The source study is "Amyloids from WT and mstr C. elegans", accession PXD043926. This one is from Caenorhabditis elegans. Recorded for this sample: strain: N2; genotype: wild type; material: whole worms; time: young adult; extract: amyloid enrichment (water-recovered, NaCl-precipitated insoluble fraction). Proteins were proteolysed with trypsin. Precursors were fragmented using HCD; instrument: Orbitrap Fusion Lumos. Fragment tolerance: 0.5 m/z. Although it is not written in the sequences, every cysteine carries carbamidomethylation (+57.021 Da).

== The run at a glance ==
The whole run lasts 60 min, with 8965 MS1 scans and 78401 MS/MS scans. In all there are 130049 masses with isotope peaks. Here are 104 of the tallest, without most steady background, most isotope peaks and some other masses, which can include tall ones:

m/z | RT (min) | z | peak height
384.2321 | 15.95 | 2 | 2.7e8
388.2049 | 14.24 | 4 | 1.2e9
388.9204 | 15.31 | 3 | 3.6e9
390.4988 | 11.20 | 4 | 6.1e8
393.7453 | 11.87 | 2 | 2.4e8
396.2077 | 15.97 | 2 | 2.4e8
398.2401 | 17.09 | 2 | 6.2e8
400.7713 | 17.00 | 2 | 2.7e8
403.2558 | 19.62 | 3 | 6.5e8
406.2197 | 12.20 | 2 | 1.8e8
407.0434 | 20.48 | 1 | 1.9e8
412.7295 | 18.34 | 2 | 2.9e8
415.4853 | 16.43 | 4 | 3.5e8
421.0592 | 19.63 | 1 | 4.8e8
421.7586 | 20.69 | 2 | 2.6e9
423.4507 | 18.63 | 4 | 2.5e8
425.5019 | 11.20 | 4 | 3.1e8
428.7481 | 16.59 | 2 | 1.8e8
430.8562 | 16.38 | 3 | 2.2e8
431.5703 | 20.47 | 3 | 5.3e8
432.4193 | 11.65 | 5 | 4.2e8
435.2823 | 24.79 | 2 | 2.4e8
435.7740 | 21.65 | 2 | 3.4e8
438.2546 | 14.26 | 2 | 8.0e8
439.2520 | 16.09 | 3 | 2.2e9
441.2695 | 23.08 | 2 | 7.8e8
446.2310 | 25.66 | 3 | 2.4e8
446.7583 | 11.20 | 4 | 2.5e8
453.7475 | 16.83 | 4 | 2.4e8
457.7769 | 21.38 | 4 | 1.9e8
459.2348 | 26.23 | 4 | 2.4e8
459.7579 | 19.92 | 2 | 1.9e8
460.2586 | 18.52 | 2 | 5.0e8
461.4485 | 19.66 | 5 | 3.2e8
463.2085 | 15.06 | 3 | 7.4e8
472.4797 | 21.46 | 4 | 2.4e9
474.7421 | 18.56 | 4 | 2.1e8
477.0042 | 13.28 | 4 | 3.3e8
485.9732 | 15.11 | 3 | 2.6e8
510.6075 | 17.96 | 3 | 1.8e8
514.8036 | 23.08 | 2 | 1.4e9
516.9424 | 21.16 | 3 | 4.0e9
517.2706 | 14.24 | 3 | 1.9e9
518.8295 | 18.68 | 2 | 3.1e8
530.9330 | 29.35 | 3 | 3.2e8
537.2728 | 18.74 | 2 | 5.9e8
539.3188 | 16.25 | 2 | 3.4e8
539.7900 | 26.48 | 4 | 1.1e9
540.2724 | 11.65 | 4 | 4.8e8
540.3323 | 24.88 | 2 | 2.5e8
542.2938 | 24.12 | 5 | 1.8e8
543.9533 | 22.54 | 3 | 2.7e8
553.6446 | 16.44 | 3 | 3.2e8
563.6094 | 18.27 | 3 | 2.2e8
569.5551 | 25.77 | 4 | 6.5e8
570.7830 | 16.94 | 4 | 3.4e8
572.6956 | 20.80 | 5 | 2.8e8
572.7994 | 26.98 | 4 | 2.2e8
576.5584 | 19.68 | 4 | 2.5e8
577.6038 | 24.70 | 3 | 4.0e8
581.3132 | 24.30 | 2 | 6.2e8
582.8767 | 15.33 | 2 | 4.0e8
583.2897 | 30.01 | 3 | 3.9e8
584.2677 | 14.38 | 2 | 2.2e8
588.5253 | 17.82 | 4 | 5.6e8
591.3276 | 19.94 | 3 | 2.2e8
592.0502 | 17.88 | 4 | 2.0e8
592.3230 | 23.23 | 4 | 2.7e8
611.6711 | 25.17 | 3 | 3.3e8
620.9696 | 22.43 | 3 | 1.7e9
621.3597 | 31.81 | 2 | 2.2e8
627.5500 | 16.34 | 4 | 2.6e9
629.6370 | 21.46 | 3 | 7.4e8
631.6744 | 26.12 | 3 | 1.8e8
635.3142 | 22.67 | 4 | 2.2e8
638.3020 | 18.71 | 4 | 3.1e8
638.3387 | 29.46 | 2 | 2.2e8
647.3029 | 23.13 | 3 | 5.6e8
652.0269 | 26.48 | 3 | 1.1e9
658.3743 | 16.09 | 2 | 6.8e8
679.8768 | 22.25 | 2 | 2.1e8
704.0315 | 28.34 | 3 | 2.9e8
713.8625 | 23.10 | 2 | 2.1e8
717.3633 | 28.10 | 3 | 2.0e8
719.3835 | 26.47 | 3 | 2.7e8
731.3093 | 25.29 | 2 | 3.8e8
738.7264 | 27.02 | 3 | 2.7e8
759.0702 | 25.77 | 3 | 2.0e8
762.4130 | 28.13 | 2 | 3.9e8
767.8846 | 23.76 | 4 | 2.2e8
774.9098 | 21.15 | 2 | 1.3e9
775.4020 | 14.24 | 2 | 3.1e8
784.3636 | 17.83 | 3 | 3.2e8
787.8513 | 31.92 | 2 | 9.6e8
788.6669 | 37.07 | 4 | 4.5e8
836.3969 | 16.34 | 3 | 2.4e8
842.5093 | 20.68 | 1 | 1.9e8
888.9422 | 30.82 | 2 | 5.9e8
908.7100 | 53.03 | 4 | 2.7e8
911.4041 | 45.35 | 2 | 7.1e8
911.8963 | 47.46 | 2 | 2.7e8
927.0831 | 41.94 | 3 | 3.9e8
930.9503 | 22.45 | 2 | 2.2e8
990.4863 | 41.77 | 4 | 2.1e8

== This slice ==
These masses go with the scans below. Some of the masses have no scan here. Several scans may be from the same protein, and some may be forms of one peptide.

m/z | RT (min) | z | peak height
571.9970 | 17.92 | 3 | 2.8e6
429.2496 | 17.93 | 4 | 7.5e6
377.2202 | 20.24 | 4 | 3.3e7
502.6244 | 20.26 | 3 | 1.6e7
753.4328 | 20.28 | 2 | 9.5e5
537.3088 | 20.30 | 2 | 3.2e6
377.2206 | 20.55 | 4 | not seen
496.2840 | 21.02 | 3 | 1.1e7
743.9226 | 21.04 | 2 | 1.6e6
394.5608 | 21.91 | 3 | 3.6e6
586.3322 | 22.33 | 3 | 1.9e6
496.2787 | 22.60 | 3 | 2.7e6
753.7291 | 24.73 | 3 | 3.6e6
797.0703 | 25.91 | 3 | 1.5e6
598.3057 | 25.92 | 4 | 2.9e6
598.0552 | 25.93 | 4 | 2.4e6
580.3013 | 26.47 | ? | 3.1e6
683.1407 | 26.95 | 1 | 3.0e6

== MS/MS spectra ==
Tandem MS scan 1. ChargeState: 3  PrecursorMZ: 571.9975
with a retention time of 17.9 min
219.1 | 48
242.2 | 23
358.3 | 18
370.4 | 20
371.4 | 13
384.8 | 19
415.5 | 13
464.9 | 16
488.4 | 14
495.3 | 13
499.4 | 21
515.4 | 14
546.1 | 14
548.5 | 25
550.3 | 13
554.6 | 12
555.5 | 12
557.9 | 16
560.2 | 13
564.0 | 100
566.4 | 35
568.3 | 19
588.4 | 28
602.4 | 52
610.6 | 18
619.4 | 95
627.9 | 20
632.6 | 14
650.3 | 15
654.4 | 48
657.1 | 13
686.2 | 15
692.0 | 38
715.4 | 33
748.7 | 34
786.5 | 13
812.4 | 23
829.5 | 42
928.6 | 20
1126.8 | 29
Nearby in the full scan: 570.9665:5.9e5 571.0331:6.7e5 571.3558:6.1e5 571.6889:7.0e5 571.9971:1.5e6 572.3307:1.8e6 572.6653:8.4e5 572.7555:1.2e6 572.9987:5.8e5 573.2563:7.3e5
Best candidate: AFLKQPTVNLNNKAR
Probability: 0.99
Fragment matches:
ion	m/z
y(10)²⁺	564.0
y(5)	602.4
b(2)	219.1
y(7)	829.5
y(12)²⁺	692.0
p-H2O³⁺	566.4
y(13)²⁺	748.7
y(6)	715.4
y(10)	1126.8
b(5)	588.4
y(13)³⁺	499.4
y(11)²⁺	627.9
y(8)	928.6
b(7)-H2O²⁺	384.8
y(6)²⁺	358.3
y(8)²⁺	464.9
y(9)²⁺	515.4
y(4)	488.4
y(7)²⁺	415.5
b(7)	786.5

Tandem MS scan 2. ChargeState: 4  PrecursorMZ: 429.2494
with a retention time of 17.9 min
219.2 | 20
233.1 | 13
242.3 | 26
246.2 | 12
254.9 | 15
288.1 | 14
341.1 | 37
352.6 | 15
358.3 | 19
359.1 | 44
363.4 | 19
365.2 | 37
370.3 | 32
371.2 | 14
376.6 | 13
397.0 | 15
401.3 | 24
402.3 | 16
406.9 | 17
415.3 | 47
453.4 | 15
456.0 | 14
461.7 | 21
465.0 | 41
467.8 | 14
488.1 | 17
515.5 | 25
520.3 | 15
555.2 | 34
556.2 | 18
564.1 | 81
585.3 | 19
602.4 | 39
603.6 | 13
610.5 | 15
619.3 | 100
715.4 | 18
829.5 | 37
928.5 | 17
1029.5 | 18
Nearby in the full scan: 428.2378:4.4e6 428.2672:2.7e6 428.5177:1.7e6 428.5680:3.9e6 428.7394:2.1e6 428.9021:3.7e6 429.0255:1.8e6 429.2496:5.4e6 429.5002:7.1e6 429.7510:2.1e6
Same neutral mass as scan 1, in a different charge state and at about the same time. The peaks in common include that scan's y(6), y(6)²⁺, y(7), y(7)²⁺, y(8), y(8)²⁺, y(9)²⁺ and y(10)²⁺.
Best candidate: AFLKQPTVNLNNKAR
Probability: 0.99
Fragment matches:
ion	m/z
y(10)²⁺	564.1
y(7)²⁺	415.3
y(8)²⁺	465.0
y(5)	602.4
y(7)	829.5
y(9)²⁺	515.5
y(12)³⁺	461.7
b(2)	219.2
y(5)-NH3	585.3
y(6)²⁺	358.3
y(9)	1029.5
y(6)	715.4
y(4)	488.1
y(8)	928.5
y(5) 13C	603.6
y(10)³⁺	376.6
y(2)	246.2

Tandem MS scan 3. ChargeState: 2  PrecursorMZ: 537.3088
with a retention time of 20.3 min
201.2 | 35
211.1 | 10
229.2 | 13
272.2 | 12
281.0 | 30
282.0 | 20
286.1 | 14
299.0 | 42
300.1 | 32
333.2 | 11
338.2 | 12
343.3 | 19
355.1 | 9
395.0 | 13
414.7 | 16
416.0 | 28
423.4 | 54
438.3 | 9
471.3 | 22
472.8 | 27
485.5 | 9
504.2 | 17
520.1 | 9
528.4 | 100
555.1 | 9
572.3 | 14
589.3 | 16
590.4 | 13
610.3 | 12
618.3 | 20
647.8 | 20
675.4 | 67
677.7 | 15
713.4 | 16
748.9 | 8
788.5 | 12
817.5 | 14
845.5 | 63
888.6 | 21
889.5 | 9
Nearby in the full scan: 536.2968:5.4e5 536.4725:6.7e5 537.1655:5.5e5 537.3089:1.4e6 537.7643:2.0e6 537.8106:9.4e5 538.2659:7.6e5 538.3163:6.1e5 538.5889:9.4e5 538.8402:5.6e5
Best candidate: EVGLGFKAPR
Probability: 0.99
Fragment matches:
ion	m/z
p-H2O²⁺	528.4
y(6)	675.4
y(8)	845.5
y(8)²⁺	423.4
a(2)	201.2
y(9)²⁺	472.8
y(4)	471.3
y(5)	618.3
y(3)	343.3
b(7)-H2O	713.4
b(3)	286.1
b(2)	229.2
y(7)²⁺	395.0
y(7)	788.5
y(2)	272.2
y(6)²⁺	338.2
b(2)-H2O	211.1
b(5)-H2O	438.3

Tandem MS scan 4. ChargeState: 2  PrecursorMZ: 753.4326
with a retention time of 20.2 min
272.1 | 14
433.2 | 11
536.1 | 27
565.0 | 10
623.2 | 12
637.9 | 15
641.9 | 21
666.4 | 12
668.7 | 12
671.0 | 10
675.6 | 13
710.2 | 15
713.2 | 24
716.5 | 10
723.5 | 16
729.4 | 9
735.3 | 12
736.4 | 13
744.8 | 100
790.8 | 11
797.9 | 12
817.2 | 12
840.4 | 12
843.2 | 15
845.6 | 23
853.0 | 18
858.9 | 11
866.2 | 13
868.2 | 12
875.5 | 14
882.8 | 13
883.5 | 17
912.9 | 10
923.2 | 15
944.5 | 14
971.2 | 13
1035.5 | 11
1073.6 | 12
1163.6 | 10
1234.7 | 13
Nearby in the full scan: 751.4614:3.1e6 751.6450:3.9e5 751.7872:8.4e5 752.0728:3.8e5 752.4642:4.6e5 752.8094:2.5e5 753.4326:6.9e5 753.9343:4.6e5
Compared with scan 3, the neutral mass is about 432.25 Da heavier. Recurring here: scan 3's y(2), y(6) and y(8).
Best candidate: YIREVGLGFKAPR
Probability: 0.99
Fragment matches:
ion	m/z
p-H2O²⁺	744.8
y(8)	845.6
y(9)	944.5
y(2)	272.1
b(11)	1234.7
y(6)	675.6
y(10)	1073.6
b(9)	1035.5
b(3)	433.2
b(10)	1163.6

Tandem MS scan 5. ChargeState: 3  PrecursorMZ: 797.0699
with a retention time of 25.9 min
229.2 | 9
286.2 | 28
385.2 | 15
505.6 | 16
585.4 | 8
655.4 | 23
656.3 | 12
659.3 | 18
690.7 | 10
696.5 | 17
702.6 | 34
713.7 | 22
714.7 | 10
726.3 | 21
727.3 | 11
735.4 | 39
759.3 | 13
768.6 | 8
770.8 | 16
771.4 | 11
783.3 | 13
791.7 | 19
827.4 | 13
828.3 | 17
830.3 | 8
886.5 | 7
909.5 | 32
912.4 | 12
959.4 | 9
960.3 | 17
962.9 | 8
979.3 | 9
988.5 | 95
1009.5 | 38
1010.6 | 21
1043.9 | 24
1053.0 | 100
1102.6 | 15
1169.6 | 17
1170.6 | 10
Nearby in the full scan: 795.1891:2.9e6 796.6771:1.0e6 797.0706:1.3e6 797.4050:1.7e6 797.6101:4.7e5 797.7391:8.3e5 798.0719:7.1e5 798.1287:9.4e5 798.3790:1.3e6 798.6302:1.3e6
Best candidate: DAVEGTYIDKKCPWAGNVPIR
Probability: 0.99
Fragment matches:
ion	m/z
y(18)²⁺	1053.0
y(17)²⁺	988.5
y(19)³⁺	735.4
y(9)	1009.5
b(3)	286.2
y(6)	655.4
y(12)²⁺	713.7
y(9) 13C	1010.6
y(7)	726.3
y(17)³⁺	659.3
y(10)	1169.6
y(13)²⁺	770.8
y(3)	385.2
y(14)²⁺	827.4
y(8)	912.4
y(6) 13C	656.3
y(7) 13C	727.3
y(10) 13C	1170.6
b(12)²⁺	690.7
y(16)²⁺	959.4
y(10)²⁺	585.4

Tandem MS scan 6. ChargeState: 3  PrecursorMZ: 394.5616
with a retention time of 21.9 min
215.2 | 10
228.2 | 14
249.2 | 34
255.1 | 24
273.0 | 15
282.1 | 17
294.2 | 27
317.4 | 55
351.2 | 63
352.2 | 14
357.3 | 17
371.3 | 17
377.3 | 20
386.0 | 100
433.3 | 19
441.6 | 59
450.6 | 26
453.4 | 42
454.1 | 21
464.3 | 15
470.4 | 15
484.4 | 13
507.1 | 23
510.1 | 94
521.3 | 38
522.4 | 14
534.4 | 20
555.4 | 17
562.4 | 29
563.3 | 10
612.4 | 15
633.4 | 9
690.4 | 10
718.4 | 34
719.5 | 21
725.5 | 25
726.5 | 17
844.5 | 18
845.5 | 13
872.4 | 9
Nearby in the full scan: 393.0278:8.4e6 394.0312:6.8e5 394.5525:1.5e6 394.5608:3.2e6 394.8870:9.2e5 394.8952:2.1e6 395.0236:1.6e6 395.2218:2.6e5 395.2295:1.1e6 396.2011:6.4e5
Against scan 4, this peptide measures about 324.19 Da lighter. Recurring here: scan 4's b(3). Moved by the same mass: that scan's y(6) to 351.2 (y(3) here), y(8) to 521.3 (y(5) here).
Best candidate: YIREVGLGFK
Probability: 0.99
Fragment matches:
ion	m/z
y(9)²⁺	510.1
y(3)	351.2
y(8)²⁺	453.4
y(5)	521.3
b(6)	718.4
a(2)	249.2
b(4)	562.4
y(2)	294.2
b(3)	433.3
y(4)	464.3
y(5) 13C	522.4
y(3) 13C	352.2
b(4) 13C	563.3

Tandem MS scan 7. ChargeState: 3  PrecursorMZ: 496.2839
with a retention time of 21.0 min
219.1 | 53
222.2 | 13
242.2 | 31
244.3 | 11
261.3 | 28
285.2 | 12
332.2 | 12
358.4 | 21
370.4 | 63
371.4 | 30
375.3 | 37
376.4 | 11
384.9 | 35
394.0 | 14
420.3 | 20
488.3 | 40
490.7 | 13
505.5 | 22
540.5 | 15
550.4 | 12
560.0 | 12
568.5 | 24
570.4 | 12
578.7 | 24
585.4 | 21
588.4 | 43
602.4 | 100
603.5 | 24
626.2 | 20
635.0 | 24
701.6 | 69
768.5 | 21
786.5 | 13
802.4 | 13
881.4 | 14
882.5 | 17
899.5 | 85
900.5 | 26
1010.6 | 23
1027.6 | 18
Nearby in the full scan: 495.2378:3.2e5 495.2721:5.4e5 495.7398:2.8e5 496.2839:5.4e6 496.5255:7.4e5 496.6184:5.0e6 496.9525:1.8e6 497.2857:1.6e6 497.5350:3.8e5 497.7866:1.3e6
Relative to scan 2, this peptide measures about 227.14 Da lighter. Recurring here: that scan's b(2). Moved by the same mass: that scan's y(4) to 261.3 (y(2) here), y(5) to 375.3 (y(3) here), y(6) to 488.3 (y(4) here), y(7) to 602.4 (y(5) here), y(8) to 701.6 (y(6) here).
Best candidate: AFLKQPTVNLNNK
Probability: 0.99
Fragment matches:
ion	m/z
y(5)	602.4
y(8)	899.5
y(6)	701.6
b(2)	219.1
b(5)	588.4
y(4)	488.3
y(3)	375.3
b(7)-H2O²⁺	384.9
y(2)	261.3
y(8) 13C	900.5
y(5) 13C	603.5
y(11)²⁺	635.0
y(10)²⁺	578.7
y(9)-NH3	1010.6
y(9)-H2O²⁺	505.5
b(7)-H2O	768.5
y(5)-NH3	585.4
y(9)	1027.6
b(7)²⁺	394.0
b(7)	786.5
y(7)	802.4
b(5)-H2O	570.4
b(3)	332.2
y(3) 13C	376.4

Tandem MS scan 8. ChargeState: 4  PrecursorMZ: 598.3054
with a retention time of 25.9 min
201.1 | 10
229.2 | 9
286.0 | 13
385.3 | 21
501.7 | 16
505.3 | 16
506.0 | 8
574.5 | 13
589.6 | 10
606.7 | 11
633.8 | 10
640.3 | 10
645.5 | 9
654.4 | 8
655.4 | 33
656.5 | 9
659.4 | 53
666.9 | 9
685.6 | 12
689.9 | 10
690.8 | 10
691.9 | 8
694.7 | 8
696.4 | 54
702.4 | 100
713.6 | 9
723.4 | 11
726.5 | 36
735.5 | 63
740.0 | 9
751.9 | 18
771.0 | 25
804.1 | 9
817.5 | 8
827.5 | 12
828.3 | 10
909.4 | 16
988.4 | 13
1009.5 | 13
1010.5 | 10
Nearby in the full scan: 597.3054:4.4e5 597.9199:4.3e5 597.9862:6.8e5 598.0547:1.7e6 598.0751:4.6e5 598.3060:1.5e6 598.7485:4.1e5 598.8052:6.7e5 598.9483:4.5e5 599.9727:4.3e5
Best candidate: DAVEGTYIDKKCPWAGNVPIR as its M+1 isotope
Probability: 0.99
Fragment matches:
ion	m/z
y(18)³⁺	702.4
y(19)³⁺	735.5
y(17)³⁺	659.4
y(7)	726.5
y(6)	655.4
y(13)²⁺	771.0
y(3)	385.3
y(15)²⁺	909.4
y(9)²⁺	505.3
y(17)²⁺	988.4
y(9)	1009.5
b(3)	286.0
y(14)²⁺	827.5
y(16)³⁺ or y(11)-H2O²⁺	640.3
y(9) 13C	1010.5
y(12)²⁺	713.6
y(6) 13C	656.5

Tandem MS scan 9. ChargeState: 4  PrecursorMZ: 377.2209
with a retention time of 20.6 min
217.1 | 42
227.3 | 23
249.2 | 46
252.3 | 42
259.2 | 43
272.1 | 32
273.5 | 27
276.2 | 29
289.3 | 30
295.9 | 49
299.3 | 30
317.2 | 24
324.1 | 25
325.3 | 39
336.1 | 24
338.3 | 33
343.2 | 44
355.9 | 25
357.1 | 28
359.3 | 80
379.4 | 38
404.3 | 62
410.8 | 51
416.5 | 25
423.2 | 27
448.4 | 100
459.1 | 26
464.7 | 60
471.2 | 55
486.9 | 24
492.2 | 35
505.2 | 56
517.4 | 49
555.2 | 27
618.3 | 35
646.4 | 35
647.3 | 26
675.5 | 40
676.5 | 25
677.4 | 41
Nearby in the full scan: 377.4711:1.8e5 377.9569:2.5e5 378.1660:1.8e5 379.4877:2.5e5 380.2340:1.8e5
Against scan 3, this peptide measures about 432.25 Da heavier. The peaks in common include scan 3's y(2), y(3), y(4), y(5), y(6), y(6)²⁺ and y(8)²⁺.
Best candidate: YIREVGLGFKAPR
Probability: 0.99
Fragment matches:
ion	m/z
y(12)³⁺	448.4
y(4)	471.2
y(11)³⁺	410.8
a(2)	249.2
y(3)	343.2
b(3)²⁺	217.1
y(6)	675.5
y(5)	618.3
y(6)²⁺	338.3
y(2)	272.1
y(8)²⁺	423.2
b(7)²⁺	416.5

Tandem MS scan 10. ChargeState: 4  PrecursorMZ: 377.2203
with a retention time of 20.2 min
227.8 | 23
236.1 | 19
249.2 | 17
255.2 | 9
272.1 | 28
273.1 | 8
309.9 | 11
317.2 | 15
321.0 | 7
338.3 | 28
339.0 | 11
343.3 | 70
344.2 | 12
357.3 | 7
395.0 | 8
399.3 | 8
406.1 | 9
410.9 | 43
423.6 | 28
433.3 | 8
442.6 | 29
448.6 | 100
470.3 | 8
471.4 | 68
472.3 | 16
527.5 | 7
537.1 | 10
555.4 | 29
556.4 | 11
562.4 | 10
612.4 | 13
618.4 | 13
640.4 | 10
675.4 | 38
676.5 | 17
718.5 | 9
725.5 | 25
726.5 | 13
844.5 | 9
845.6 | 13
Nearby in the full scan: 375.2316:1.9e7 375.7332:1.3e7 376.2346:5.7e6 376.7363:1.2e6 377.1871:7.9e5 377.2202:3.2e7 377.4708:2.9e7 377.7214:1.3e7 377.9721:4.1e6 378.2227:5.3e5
Same neutral mass as scan 4, at another charge and at about the same time. Recurring here: that scan's b(3), y(2), y(6) and y(8).
Best candidate: YIREVGLGFKAPR
Probability: 0.99
Fragment matches:
ion	m/z
y(12)³⁺	448.6
y(3)	343.3
y(4)	471.4
y(11)³⁺	410.9
y(6)	675.4
y(2)	272.1
y(6)²⁺	338.3
y(8)²⁺	423.6
a(2)	249.2
y(6) 13C	676.5
y(4) 13C	472.3
y(5)	618.4
y(8)	845.6
y(5)²⁺	309.9
b(4)	562.4
y(2)-NH3	255.2
b(6)	718.5
b(3)	433.3
y(7)²⁺	395.0

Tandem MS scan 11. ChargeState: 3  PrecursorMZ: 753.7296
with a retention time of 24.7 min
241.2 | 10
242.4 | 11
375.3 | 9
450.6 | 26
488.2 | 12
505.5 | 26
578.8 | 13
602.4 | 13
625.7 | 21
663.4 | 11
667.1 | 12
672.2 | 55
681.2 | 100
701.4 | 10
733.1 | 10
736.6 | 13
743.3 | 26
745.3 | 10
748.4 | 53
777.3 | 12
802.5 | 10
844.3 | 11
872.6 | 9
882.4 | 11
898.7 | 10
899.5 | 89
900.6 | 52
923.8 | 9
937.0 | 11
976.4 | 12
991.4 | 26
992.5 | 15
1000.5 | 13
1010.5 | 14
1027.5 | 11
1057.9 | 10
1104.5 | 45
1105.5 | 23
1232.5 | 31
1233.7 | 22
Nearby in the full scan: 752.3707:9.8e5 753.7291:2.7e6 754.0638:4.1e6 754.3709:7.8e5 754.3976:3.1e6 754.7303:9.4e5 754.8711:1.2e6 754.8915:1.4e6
Against scan 7, this peptide measures about 772.34 Da heavier. Recurring here: scan 7's y(3), y(5), y(6), y(7), y(8), y(9) and y(10)²⁺. Moved by the same mass: that scan's b(2) to 991.4 (b(8) here), b(3) to 1104.5 (b(9) here).
Best candidate: [Acetyl]-SEQTERAFLKQPTVNLNNK
Probability: 0.99
Fragment matches:
ion	m/z
b(11)²⁺	681.2
y(8)	899.5
y(8) 13C	900.6
b(9)	1104.5
b(10)	1232.5
y(9)-H2O²⁺	505.5
b(8)	991.4
b(9) 13C	1105.5
b(10) 13C	1233.7
b(8) 13C	992.5
y(5)	602.4
b(17)²⁺	1000.5
y(10)²⁺	578.8
b(17)³⁺	667.1
b(4) or y(4)	488.2
y(8)-NH3	882.4
y(16)²⁺	937.0
b(7)	844.3
y(9)	1027.5
y(7)	802.5
b(2)-H2O	241.2
a(6)	745.3
y(6)	701.4
y(3)	375.3

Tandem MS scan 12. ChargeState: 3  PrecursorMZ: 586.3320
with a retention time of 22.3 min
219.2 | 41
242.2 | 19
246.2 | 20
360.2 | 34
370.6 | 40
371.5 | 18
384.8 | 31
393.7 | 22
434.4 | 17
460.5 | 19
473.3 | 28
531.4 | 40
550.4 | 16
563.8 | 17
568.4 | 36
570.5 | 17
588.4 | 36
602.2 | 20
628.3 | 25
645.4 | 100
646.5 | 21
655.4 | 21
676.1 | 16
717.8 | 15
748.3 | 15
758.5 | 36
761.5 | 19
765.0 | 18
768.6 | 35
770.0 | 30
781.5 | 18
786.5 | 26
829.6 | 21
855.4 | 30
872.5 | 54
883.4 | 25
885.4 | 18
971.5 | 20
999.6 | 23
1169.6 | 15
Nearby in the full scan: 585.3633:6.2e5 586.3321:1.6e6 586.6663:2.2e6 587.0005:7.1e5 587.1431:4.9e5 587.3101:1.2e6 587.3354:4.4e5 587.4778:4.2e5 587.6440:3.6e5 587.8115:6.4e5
Against scan 1, this peptide measures about 43.00 Da heavier. The peaks in common include that scan's b(2), b(5) and b(7). Shifted by that mass: that scan's y(4) to 531.4, y(5) to 645.4, y(6) to 758.5, y(7) to 872.5, y(8) to 971.5.
Best candidate: AFLKQPTVNLNNK[Carbamyl]AR
Probability: 0.90
Fragment matches:
ion	m/z
y(5)	645.4
y(7)	872.5
b(2)	219.2
y(4)	531.4
y(6)	758.5
b(5)	588.4
b(7)-H2O²⁺ or y(10)-H2O³⁺	384.8
y(13)²⁺	770.0
b(7)	786.5
y(5)-NH3	628.3
b(9)	999.6
b(7)²⁺	393.7
y(5) 13C	646.5
y(2)	246.2
y(8)	971.5
b(4)	460.5
b(8)-H2O²⁺	434.4
y(10)	1169.6

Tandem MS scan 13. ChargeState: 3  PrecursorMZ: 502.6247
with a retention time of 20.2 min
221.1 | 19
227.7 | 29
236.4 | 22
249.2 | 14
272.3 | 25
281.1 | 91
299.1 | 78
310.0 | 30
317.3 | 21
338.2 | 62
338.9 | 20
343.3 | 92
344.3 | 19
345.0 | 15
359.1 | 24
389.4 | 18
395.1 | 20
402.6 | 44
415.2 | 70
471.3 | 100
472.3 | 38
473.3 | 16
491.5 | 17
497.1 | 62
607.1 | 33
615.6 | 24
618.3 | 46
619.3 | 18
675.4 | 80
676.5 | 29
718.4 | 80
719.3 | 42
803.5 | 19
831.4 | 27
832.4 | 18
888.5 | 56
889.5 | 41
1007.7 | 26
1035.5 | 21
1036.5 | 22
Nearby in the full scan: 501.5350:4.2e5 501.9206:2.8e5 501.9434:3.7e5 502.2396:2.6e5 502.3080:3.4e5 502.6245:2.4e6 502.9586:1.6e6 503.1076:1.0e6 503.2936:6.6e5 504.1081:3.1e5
The same neutral mass as scan 10, in a different charge state and at about the same time. Recurring here: that scan's b(6), y(2), y(3), y(4), y(5), y(6), y(6)²⁺ and y(7)²⁺.
Best candidate: YIREVGLGFKAPR
Probability: 0.99
Fragment matches:
ion	m/z
y(4)	471.3
y(3)	343.3
y(6)	675.4
b(6)	718.4
y(6)²⁺	338.2
b(8)	888.5
y(5)	618.3
b(6) 13C	719.3
y(4) 13C	472.3
y(6) 13C	676.5
b(7)	831.4
y(2)	272.3
y(11)²⁺	615.6
y(4)²⁺	236.4
b(9)	1035.5
y(7)²⁺	395.1
y(5) 13C	619.3
b(7) 13C	832.4
a(2)	249.2

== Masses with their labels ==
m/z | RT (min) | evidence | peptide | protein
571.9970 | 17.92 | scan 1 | AFLKQPTVNLNNKAR | rps-11
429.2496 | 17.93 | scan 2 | AFLKQPTVNLNNKAR | rps-11
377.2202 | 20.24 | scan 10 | YIREVGLGFKAPR | rps-11
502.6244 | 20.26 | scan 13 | YIREVGLGFKAPR | rps-11
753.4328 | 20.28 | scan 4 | YIREVGLGFKAPR | rps-11
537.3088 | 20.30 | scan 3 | EVGLGFKAPR | rps-11
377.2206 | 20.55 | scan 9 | YIREVGLGFKAPR | rps-11
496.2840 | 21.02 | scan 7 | AFLKQPTVNLNNK | rps-11
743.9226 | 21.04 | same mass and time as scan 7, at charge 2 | AFLKQPTVNLNNK | rps-11
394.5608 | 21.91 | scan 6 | YIREVGLGFK | rps-11
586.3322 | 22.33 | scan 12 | AFLKQPTVNLNNK[Carbamyl]AR | rps-11
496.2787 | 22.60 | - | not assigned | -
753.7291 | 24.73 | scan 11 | [Acetyl]-SEQTERAFLKQPTVNLNNK | rps-11
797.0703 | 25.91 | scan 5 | DAVEGTYIDKKCPWAGNVPIR | rps-11
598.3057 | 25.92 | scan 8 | DAVEGTYIDKKCPWAGNVPIR as its M+1 isotope | rps-11
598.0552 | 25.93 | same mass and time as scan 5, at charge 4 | DAVEGTYIDKKCPWAGNVPIR | rps-11
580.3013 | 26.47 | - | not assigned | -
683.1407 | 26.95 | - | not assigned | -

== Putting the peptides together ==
- Scans 1, 2, 3, 4, 5, 6, 7, 8, 9, 10, 11, 12 and 13: 7 peptides of Small ribosomal subunit protein uS17 (rps-11, Q20206). These scans cover residues 2-22 and 33-66 of its 155 residues.